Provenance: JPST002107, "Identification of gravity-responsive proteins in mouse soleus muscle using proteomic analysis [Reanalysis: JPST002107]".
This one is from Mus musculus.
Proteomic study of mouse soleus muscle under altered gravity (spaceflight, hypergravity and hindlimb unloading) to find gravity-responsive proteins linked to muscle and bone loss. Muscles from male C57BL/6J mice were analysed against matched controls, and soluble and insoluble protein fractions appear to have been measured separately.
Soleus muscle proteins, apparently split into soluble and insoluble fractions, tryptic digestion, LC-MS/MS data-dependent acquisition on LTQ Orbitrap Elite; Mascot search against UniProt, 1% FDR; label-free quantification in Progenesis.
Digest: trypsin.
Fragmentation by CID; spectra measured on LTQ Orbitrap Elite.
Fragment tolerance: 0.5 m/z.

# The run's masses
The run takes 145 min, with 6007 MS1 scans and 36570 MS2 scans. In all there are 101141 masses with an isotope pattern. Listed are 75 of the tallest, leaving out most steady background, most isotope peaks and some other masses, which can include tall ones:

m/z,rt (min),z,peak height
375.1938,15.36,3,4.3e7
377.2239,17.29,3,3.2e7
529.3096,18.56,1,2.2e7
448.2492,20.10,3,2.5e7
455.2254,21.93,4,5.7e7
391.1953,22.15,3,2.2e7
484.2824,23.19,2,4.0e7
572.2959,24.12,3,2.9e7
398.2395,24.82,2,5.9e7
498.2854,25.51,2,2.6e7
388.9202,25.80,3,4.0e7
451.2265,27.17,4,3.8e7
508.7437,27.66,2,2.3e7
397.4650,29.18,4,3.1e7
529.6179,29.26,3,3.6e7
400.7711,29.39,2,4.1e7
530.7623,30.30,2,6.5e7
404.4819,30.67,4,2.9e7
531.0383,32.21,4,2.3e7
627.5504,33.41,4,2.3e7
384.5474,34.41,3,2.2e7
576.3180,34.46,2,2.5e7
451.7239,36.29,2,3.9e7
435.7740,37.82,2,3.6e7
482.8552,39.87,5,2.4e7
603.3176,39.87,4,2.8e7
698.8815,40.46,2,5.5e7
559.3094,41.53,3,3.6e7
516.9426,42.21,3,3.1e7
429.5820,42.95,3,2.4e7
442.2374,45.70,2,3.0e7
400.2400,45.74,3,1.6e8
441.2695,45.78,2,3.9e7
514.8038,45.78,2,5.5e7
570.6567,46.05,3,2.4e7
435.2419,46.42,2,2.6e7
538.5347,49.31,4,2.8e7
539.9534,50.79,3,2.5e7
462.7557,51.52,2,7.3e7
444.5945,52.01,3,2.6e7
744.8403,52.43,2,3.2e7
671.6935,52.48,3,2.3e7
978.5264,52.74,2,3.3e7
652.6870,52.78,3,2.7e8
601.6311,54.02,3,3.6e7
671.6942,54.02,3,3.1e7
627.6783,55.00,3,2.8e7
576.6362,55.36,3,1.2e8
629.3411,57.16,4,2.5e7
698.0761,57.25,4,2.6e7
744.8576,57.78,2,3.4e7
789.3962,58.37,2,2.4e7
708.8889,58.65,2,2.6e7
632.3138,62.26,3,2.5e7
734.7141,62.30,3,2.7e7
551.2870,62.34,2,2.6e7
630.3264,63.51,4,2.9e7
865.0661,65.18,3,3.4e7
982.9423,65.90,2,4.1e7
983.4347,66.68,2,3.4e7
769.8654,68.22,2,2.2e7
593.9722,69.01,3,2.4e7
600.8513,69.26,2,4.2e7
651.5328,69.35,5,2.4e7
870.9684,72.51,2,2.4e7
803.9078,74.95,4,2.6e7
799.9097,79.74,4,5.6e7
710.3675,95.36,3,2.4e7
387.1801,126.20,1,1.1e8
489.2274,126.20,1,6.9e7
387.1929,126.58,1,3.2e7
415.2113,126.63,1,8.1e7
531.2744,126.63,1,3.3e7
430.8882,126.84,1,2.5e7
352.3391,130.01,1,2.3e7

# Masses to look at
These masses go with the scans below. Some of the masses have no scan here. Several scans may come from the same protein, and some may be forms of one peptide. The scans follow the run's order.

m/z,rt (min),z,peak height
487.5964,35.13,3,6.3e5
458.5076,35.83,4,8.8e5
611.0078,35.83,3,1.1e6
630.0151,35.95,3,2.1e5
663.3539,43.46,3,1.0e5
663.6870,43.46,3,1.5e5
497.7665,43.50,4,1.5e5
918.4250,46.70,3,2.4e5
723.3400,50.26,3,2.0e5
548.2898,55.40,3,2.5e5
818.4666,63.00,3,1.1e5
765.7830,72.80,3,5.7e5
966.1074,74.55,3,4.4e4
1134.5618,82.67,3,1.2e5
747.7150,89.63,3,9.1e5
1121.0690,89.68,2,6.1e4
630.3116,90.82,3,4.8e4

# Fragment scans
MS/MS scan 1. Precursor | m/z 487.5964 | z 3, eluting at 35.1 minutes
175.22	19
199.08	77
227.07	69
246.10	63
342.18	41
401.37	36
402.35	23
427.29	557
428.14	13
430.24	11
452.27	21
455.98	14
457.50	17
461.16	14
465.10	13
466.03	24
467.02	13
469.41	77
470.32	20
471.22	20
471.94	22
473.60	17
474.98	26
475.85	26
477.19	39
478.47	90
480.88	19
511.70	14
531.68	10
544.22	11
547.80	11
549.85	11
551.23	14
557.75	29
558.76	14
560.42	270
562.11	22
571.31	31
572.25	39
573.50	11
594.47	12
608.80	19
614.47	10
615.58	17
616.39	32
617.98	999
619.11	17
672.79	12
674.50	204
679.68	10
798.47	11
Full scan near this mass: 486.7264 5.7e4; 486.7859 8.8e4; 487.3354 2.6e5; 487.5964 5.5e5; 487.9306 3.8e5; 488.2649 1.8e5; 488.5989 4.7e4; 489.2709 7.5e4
Sequence: ILDPAYQVDK(cam)GGK
Est. probability: 20%
Competing matches: ILDPAYQVD(cam)KGGK (10%); ILDPAYQVDKGGK(cam) (5%)
These differ only in where the modification sits.
Source protein: Myosin-binding protein C, slow-type (Mybpc1, A0A571BEN1), if the peptide is right
Matched peaks (top candidate): {"199.08": "a2", "227.07": "b2", "342.18": "b3", "401.37": "b7^2", "560.42": "y10^2", "617.98": "y11^2", "674.50": "y12^2"}

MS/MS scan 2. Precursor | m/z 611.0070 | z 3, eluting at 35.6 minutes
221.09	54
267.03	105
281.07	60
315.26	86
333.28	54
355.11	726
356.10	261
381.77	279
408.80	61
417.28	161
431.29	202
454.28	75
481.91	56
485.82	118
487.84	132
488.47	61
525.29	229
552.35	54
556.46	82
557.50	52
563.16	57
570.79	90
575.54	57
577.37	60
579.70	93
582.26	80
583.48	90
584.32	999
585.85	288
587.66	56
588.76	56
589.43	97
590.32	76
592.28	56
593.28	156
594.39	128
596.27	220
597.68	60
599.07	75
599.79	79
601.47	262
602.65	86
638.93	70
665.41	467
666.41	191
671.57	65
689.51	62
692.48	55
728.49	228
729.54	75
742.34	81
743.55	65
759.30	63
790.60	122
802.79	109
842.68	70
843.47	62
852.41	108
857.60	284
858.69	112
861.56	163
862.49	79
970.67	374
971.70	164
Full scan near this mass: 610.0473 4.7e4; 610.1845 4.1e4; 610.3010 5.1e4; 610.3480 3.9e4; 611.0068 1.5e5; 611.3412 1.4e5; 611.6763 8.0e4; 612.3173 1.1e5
Sequence: ARPEPNPVIEGDLKPAK
Est. probability: 99%
Source protein: NADH dehydrogenase [ubiquinone] 1 alpha subcomplex subunit 8 (Ndufa8, Q9DCJ5)
Matched peaks: {"315.26": "y3", "333.28": "b6^2", "381.77": "b7^2", "431.29": "b8^2", "454.28": "b4", "485.82": "y9^2", "487.84": "b9^2", "552.35": "b10^2", "556.46": "y5", "584.32": "y11^2", "665.41": "b6", "666.41": "b6 M+1", "671.57": "y6", "689.51": "y13^2", "728.49": "y7", "729.54": "y7 M+1", "802.79": "y15^2", "857.60": "y8", "858.69": "y8 M+1", "861.56": "b8", "862.49": "b8 M+1", "970.67": "y9", "971.70": "y9 M+1"}

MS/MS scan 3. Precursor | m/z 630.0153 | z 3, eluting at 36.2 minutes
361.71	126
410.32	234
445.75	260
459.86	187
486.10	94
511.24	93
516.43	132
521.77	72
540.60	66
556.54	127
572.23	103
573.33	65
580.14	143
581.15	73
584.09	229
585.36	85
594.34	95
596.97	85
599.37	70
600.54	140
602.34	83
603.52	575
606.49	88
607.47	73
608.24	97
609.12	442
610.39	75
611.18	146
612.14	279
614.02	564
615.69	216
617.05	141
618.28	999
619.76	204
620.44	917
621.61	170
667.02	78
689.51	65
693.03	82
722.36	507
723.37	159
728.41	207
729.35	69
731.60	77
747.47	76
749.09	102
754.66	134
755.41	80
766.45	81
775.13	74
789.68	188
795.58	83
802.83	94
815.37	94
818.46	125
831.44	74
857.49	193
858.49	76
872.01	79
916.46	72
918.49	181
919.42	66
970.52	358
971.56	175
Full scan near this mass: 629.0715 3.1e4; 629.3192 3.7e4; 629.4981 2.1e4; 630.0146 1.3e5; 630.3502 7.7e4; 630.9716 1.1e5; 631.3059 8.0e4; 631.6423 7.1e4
Sequence: (cam)-ARPEPNPVIEGDLKPAK
Est. probability: 35%
Competing matches: ARPE(cam)PNPVIEGDLKPAK (30%)
These differ only in where the modification sits.
Source protein: NADH dehydrogenase [ubiquinone] 1 alpha subcomplex subunit 8 (Ndufa8, Q9DCJ5), if the peptide is right
Matched peaks (top candidate): {"361.71": "b6^2", "410.32": "b7^2", "459.86": "b8^2", "486.10": "y9^2", "511.24": "b4", "516.43": "b9^2", "584.09": "y11^2", "608.24": "b5", "609.12": "b11^2", "667.02": "b12^2", "689.51": "y13^2", "722.36": "b6", "728.41": "y7", "729.35": "y7 M+1", "857.49": "y8", "858.49": "y8 M+1", "918.49": "b8", "919.42": "b8 M+1", "970.52": "y9", "971.56": "y9 M+1"}

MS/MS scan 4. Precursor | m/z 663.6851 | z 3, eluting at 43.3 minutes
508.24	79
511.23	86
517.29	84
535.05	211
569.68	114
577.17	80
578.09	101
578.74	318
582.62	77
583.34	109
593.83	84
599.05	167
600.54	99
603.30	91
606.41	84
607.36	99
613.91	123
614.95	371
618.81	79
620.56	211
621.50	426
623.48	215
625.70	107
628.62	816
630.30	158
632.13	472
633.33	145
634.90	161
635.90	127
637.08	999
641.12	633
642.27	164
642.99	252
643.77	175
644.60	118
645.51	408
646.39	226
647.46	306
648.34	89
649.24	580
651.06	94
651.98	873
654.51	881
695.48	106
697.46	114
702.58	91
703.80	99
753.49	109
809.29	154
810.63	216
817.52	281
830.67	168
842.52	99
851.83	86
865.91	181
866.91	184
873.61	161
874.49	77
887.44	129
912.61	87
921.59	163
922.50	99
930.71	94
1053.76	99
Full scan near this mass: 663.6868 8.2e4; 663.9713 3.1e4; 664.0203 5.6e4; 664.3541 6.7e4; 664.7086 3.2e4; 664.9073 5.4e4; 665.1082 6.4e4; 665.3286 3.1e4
Sequence: EIIQVQ(deam)KEVHEELHEK
Est. probability: 75%
Source protein: Titin (Ttn, A2ASS6), if the peptide is right
Matched peaks: {"508.24": "y4-H2O", "535.05": "b9^2", "583.34": "b5", "603.30": "b10^2", "703.80": "y11^2", "753.49": "y12^2", "817.52": "y13^2", "930.71": "y15^2"}

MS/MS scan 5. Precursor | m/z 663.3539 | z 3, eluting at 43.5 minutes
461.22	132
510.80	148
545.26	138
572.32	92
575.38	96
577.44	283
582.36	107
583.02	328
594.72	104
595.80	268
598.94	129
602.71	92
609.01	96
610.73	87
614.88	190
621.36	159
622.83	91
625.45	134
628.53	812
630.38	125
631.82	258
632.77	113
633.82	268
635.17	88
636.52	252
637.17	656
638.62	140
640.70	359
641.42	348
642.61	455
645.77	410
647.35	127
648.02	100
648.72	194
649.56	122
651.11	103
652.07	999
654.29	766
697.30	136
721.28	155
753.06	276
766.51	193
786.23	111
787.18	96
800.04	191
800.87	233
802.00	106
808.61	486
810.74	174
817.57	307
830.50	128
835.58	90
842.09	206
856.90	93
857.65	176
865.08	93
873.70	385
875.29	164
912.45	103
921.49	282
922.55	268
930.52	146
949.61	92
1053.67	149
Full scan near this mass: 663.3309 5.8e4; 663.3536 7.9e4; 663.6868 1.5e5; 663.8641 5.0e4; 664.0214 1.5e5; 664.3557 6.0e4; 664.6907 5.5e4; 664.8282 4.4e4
Sequence: EIIQVQKEVHEELHEK
Est. probability: 99%
Source protein: Titin (Ttn, A2ASS6)
Matched peaks: {"510.80": "y8^2", "575.38": "y9^2", "583.02": "y14^3", "753.06": "y12^2", "856.90": "b14^2", "873.70": "y14^2", "921.49": "y7 or b15^2"}

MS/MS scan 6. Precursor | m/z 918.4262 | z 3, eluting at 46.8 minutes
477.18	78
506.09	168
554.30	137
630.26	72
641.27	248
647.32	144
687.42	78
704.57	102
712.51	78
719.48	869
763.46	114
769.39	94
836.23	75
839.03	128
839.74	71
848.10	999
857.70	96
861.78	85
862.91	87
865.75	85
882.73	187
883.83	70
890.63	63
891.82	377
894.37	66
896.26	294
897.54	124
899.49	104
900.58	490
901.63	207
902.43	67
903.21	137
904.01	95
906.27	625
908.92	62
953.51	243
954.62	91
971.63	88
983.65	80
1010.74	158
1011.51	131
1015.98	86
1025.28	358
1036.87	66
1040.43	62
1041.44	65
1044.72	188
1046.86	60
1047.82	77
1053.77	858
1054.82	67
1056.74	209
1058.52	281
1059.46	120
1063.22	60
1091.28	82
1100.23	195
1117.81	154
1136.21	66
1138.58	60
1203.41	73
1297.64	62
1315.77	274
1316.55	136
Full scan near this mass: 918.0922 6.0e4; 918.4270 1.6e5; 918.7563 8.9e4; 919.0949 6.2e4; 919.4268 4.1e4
Sequence: unknown

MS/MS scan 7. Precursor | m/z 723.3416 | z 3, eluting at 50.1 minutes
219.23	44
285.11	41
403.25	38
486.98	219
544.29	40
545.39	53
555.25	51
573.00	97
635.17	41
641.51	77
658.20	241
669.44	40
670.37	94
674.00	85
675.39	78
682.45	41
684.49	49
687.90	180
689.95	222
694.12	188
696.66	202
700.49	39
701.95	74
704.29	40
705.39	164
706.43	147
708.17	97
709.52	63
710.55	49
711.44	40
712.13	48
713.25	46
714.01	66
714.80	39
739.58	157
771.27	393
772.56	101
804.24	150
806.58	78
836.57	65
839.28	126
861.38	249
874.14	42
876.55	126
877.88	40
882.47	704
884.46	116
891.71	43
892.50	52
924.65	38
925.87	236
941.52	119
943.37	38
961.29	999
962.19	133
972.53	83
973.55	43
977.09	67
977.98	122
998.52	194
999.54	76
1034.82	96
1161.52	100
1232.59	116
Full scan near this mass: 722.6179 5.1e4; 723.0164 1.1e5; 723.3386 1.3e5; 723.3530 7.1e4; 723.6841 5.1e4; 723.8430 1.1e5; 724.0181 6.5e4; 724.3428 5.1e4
Sequence: VFAEN(deam)EYGIGDPGETRDAVK
Est. probability: 75%
Source protein: Titin (Ttn, A2ASS6), if the peptide is right
Matched peaks: {"219.23": "a2", "486.98": "y9^2", "573.00": "y11^2", "658.20": "y13^2", "739.58": "y14^2", "804.24": "y15^2", "861.38": "y16^2", "925.87": "y17^2", "961.29": "y18^2", "972.53": "y9", "973.55": "y9 M+1", "1034.82": "y19^2"}

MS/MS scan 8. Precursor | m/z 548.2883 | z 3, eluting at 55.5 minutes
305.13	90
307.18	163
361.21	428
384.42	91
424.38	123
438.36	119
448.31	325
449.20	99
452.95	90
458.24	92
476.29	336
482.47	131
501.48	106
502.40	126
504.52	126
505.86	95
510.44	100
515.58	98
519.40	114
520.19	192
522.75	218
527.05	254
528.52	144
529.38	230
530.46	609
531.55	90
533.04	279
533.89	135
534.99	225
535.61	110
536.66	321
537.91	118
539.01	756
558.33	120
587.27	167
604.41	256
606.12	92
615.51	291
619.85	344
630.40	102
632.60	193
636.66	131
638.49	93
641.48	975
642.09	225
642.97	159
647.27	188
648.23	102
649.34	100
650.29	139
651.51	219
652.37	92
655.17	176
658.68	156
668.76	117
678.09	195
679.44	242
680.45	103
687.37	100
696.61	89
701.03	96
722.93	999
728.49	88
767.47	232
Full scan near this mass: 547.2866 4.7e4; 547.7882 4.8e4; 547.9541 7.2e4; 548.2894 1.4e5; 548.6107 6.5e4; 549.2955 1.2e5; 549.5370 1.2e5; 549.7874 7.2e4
Sequence: RKSGLVSFYQDWR selected as M+1
Est. probability: 98%
Source protein: Angiopoietin-related protein 7 (Angptl7, Q8R1Q3)
Matched peaks: {"361.21": "y2", "438.36": "b8^2", "476.29": "y3", "501.48": "y7^2", "587.27": "y4-NH3", "604.41": "y4", "641.48": "b6 or b11^2", "679.44": "y11^2", "728.49": "b7", "767.47": "y5"}

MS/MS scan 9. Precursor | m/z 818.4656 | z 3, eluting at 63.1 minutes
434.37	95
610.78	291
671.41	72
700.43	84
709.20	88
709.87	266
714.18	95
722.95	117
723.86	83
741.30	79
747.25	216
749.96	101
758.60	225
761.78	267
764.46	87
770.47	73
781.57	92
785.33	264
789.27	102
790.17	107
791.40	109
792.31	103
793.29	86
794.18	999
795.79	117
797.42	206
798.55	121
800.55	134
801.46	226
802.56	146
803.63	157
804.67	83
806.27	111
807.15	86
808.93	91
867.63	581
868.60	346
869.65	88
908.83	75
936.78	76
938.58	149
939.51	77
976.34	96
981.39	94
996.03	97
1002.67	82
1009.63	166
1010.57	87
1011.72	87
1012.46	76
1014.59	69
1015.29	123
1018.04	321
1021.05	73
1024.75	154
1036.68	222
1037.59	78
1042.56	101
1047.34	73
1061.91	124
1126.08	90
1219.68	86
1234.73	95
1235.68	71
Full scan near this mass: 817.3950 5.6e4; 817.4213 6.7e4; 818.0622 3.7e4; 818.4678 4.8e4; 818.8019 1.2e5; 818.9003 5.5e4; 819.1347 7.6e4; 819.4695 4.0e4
Sequence: TMKAPPIEPAPTPIAAPVTAPVVGK
Est. probability: 90%
Source protein: Titin (Ttn, A2ASS6)
Matched peaks: {"610.78": "y13^2", "671.41": "y7", "709.87": "y15^2", "722.95": "b14^2", "741.30": "y23^3", "758.60": "b15^2", "770.47": "y8", "794.18": "b16^2", "867.63": "y9", "938.58": "y10", "939.51": "y10 M+1", "1009.63": "y11", "1010.57": "y11 M+1", "1018.04": "b21-H2O^2 or b21-NH3^2", "1036.68": "b10", "1037.59": "b10 M+1", "1047.34": "y22^2", "1126.08": "b23^2", "1219.68": "y13", "1234.73": "b12", "1235.68": "b12 M+1"}

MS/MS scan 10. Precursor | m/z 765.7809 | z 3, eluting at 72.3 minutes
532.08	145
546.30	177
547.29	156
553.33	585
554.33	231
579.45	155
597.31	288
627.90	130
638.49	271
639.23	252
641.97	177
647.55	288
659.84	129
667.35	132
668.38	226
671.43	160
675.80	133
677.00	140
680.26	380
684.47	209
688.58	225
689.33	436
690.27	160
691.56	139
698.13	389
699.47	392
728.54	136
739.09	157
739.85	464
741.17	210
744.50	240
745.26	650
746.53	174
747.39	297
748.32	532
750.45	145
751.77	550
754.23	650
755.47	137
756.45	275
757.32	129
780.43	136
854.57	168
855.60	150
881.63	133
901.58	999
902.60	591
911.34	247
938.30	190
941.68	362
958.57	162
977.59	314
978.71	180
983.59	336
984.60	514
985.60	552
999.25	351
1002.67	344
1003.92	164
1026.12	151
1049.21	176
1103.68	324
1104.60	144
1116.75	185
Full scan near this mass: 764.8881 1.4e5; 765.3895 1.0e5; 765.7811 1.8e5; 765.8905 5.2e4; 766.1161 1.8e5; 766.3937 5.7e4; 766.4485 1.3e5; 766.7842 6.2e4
Sequence: (cam)-LSVDLRPLKITTPLTDQTVK
Est. probability: 20%
Competing matches: LSVDLRPLK(cam)ITTPLTDQTVK (15%)
These differ only in where the modification sits.
Source protein: Myosin-binding protein C, slow-type (Mybpc1, A0A571BEN1), if the peptide is right
Matched peaks (top candidate): {"680.26": "y18^3", "691.56": "y6", "698.13": "b12^2", "746.53": "b13^2", "901.58": "y8", "902.60": "y8 M+1", "911.34": "b16^2", "1002.67": "y9", "1103.68": "y10", "1104.60": "y10 M+1"}

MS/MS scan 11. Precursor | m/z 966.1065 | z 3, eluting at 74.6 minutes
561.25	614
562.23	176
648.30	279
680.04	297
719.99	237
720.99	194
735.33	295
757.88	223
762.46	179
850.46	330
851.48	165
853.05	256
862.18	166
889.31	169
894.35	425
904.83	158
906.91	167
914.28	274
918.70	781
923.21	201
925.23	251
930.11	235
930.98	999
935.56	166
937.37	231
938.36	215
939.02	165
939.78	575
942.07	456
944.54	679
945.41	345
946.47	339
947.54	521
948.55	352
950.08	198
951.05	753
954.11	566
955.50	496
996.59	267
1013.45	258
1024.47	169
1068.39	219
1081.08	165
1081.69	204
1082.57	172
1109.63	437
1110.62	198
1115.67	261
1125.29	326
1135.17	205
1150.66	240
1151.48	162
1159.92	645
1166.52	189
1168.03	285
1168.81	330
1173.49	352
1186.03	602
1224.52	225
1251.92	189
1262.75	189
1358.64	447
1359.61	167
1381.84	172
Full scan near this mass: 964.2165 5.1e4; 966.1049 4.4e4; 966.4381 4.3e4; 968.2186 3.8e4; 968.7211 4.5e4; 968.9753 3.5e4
Sequence: RLDLTYSFLGSQGVGQC(cam)YDSSPC(cam)ER selected as M+1
Est. probability: 90%
Source protein: Basement membrane-specific heparan sulfate proteoglycan core protein (Hspg2, Q05793)
Matched peaks: {"561.25": "y4", "562.23": "y4 M+1", "648.30": "y5", "680.04": "y11^2", "719.99": "b13^2", "735.33": "y6", "757.88": "y13^2", "762.46": "b6", "850.46": "y7", "851.48": "y7 M+1", "853.05": "b16-H2O^2", "862.18": "b16^2", "894.35": "y16^2", "942.07": "b17^2", "996.59": "b8", "1013.45": "y8", "1081.08": "b19^2", "1109.63": "b9", "1110.62": "b9 M+1", "1115.67": "b20-H2O^2", "1166.52": "b10", "1168.03": "b21^2", "1173.49": "y9", "1358.64": "y11", "1359.61": "y11 M+1", "1381.84": "b12"}

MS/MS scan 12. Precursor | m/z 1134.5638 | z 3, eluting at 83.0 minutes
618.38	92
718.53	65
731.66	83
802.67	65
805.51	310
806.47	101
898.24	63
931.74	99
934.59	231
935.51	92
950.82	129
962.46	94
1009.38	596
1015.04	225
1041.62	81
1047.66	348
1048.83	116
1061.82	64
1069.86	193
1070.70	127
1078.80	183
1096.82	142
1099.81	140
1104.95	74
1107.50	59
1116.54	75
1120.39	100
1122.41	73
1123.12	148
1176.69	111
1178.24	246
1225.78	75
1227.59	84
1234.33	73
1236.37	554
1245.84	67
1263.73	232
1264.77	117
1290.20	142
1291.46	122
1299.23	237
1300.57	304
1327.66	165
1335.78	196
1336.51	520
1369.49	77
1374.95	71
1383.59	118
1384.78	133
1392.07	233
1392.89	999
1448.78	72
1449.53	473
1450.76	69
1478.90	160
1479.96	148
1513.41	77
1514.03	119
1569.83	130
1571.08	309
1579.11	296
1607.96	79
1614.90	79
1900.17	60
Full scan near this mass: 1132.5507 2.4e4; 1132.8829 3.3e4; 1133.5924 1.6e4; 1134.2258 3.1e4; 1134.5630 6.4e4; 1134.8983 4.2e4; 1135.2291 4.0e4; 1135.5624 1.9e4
Sequence: AENSVGEVSSSTFLTVQEQKLPPS(ph)FSRQLR
Est. probability: 20%
Competing matches: AENSVGEVSSSTFLTVQEQKLPPSFS(ph)RQLR (10%)
These differ only in where the modification sits.
Source protein: Titin (Ttn, A2ASS6), if the peptide is right
Matched peaks (top candidate): {"898.24": "y15-H3PO4^2", "1047.66": "b11", "1048.83": "b11 M+1", "1078.80": "y18-H3PO4^2", "1178.24": "y19^2", "1263.73": "y10-NH3", "1264.77": "y10-NH3 M+1"}

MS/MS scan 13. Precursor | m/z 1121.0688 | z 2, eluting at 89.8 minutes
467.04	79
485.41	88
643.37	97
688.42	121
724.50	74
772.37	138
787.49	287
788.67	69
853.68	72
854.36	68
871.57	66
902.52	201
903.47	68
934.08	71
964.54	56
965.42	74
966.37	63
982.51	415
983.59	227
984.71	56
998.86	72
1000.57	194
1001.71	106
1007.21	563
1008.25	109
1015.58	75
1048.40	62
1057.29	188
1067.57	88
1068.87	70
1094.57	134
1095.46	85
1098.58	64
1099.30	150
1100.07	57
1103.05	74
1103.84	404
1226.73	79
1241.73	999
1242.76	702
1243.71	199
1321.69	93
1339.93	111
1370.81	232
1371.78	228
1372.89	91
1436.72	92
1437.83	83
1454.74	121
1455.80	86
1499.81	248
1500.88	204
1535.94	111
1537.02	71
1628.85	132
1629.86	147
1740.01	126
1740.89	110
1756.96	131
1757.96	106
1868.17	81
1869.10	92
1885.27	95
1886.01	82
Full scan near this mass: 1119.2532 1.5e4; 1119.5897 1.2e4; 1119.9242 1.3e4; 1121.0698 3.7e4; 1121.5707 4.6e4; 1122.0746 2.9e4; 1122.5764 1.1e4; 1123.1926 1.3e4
Sequence: EVKQQEEEPEIDVWELLK
Est. probability: 99%
Source protein: Myosin-binding protein C, slow-type (Mybpc1, A0A571BEN1)
Matched peaks: {"485.41": "b4", "688.42": "y5", "724.50": "b6-H2O", "787.49": "y6", "788.67": "y6 M+1", "854.36": "b7-NH3", "871.57": "b7", "902.52": "y7", "903.47": "y7 M+1", "934.08": "y15-H2O^2", "982.51": "b8-H2O", "1000.57": "b8", "1001.71": "b8 M+1", "1007.21": "y16^2", "1015.58": "y8", "1226.73": "b10", "1241.73": "y10", "1242.76": "y10 M+1", "1321.69": "b11-H2O", "1370.81": "y11", "1371.78": "y11 M+1", "1436.72": "b12-H2O", "1437.83": "b12-H2O M+1", "1454.74": "b12", "1455.80": "b12 M+1", "1499.81": "y12", "1500.88": "y12 M+1", "1628.85": "y13", "1629.86": "y13 M+1", "1740.01": "b14", "1740.89": "b14 M+1", "1756.96": "y14", "1757.96": "y14 M+1"}

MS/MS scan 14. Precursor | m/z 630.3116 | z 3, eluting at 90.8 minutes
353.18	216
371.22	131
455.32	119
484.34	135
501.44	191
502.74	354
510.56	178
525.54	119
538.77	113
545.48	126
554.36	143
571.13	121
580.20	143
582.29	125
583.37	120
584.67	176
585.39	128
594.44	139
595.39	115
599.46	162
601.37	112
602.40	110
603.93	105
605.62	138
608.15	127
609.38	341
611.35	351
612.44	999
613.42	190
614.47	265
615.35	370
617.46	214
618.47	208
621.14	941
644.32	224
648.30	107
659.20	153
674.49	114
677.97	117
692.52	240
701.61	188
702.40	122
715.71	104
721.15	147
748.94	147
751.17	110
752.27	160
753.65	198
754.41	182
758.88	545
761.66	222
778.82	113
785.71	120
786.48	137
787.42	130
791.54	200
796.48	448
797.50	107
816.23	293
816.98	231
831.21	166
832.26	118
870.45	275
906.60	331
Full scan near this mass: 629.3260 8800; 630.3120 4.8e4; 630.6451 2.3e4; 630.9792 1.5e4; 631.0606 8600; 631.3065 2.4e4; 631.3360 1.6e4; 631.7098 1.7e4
Sequence: QQEEEPEIDVW(kyn)ELLK
Est. probability: 90%
Source protein: Myosin-binding protein C, slow-type (Mybpc1, A0A571BEN1)
Matched peaks: {"510.56": "y8^2", "599.46": "b10^2", "644.32": "b5", "674.49": "y5-H2O", "692.52": "y5", "758.88": "b12^2", "791.54": "y6", "816.98": "y13^2", "870.45": "b7", "906.60": "y7"}

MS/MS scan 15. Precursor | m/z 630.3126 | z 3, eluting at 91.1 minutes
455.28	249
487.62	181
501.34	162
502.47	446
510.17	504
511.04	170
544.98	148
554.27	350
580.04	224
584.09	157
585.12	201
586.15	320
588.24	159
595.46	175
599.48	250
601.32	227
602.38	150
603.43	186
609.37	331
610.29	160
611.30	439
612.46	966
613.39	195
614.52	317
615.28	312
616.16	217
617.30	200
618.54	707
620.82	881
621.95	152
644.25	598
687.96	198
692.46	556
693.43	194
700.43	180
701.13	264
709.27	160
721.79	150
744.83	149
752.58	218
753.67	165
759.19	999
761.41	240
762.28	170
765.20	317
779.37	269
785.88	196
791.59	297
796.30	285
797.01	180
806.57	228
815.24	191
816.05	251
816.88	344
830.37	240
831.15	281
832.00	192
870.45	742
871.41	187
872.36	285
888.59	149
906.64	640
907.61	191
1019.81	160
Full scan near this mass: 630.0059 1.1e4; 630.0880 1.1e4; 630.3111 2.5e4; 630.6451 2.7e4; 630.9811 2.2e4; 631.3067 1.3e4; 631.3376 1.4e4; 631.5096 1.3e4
Same precursor as scan 14 and at about the same time. Recurring here: scan 14's b5, b7, b10^2, b12^2, y5, y6, y7 and y13^2.
Sequence: QQEEEPEIDVW(kyn)ELLK
Est. probability: 90%
Source protein: Myosin-binding protein C, slow-type (Mybpc1, A0A571BEN1)
Matched peaks: {"502.47": "y4", "599.48": "b10^2", "644.25": "b5", "687.96": "y11^2", "692.46": "y5", "693.43": "y5 M+1", "752.58": "y12^2", "759.19": "b12^2", "791.59": "y6", "816.88": "y13^2", "870.45": "b7", "871.41": "b7 M+1", "906.64": "y7", "907.61": "y7 M+1"}

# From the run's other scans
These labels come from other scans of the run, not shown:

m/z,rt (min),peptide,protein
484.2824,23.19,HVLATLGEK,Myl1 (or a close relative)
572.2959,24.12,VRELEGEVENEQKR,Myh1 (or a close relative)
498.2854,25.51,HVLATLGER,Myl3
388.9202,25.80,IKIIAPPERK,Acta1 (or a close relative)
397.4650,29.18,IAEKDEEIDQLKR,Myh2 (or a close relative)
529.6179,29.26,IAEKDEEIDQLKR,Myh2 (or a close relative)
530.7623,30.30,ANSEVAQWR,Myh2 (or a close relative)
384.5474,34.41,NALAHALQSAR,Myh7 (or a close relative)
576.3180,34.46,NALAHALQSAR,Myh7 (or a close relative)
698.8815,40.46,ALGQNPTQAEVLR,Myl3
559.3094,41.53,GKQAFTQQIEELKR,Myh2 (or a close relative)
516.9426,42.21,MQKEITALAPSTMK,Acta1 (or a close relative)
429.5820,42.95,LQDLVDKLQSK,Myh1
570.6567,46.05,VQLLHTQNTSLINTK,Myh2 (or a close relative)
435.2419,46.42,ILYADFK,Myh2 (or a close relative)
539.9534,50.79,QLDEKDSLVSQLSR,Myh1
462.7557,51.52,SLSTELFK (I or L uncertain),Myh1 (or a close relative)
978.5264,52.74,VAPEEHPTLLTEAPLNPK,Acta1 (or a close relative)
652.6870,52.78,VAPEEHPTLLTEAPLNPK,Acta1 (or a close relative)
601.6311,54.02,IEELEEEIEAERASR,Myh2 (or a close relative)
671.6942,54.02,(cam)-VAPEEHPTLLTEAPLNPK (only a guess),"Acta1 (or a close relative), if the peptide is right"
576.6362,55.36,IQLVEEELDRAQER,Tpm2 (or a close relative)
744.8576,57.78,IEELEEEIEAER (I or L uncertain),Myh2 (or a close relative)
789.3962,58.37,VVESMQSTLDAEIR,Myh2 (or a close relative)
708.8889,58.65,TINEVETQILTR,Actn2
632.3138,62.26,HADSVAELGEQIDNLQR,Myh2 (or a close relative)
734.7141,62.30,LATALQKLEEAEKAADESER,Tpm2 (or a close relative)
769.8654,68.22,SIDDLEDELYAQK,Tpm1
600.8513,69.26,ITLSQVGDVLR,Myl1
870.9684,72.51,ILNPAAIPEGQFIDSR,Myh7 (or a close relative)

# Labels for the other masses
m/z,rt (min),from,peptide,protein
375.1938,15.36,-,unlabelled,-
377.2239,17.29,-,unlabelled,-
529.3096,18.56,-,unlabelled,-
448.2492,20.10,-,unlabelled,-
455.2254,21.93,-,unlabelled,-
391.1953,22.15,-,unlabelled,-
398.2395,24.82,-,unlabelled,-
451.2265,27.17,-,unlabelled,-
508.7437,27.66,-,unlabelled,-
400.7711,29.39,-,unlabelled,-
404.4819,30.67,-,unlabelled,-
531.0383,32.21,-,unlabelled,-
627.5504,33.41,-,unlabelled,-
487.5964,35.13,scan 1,ILDPAYQVDK(cam)GGK (only a guess),"Mybpc1, if the peptide is right"
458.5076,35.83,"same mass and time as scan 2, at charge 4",ARPEPNPVIEGDLKPAK,Ndufa8
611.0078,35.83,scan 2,ARPEPNPVIEGDLKPAK,Ndufa8
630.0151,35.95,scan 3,(cam)-ARPEPNPVIEGDLKPAK (only a guess),"Ndufa8, if the peptide is right"
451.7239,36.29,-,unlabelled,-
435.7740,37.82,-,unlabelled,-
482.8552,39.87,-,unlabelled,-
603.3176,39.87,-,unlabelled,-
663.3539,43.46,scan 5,EIIQVQKEVHEELHEK,Ttn
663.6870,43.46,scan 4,EIIQVQ(deam)KEVHEELHEK (uncertain),"Ttn, if the peptide is right"
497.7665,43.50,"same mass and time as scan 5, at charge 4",EIIQVQKEVHEELHEK,Ttn
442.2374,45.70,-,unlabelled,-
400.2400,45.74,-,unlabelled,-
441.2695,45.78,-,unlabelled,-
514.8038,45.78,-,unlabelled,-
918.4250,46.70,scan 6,unlabelled,-
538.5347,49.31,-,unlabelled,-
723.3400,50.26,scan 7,VFAEN(deam)EYGIGDPGETRDAVK (uncertain),"Ttn, if the peptide is right"
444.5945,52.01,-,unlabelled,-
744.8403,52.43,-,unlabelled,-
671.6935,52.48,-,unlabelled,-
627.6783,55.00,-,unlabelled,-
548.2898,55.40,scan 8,RKSGLVSFYQDWR selected as M+1,Angptl7
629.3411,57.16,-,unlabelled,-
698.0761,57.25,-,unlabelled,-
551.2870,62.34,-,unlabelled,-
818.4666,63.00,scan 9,TMKAPPIEPAPTPIAAPVTAPVVGK,Ttn
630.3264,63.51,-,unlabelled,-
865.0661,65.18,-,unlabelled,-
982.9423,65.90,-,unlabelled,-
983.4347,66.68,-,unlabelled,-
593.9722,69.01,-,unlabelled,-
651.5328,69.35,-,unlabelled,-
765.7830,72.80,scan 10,(cam)-LSVDLRPLKITTPLTDQTVK (only a guess),"Mybpc1, if the peptide is right"
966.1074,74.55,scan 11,RLDLTYSFLGSQGVGQC(cam)YDSSPC(cam)ER selected as M+1,Hspg2
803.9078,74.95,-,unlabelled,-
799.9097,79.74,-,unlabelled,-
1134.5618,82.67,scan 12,AENSVGEVSSSTFLTVQEQKLPPS(ph)FSRQLR (only a guess),"Ttn, if the peptide is right"
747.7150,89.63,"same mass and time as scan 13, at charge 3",EVKQQEEEPEIDVWELLK,Mybpc1
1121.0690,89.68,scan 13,EVKQQEEEPEIDVWELLK,Mybpc1
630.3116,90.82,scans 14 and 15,QQEEEPEIDVW(kyn)ELLK,Mybpc1
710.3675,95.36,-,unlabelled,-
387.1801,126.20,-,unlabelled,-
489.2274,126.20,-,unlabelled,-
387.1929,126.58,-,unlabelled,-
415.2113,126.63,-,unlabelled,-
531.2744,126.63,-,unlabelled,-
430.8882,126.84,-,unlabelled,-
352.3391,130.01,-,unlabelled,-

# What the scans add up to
- Scans 5 and 9: 2 peptides of Titin (Ttn, A2ASS6). These scans cover residues 10035-10050 and 12821-12845 of its 35213 residues. Scans 4, 7 and 12 may belong here too.
- Scans 13, 14 and 15: 2 peptides of Myosin-binding protein C, slow-type (Mybpc1, A0A571BEN1). These scans cover residues 185-202 of its 1139 residues. Scans 1 and 10 may belong here too.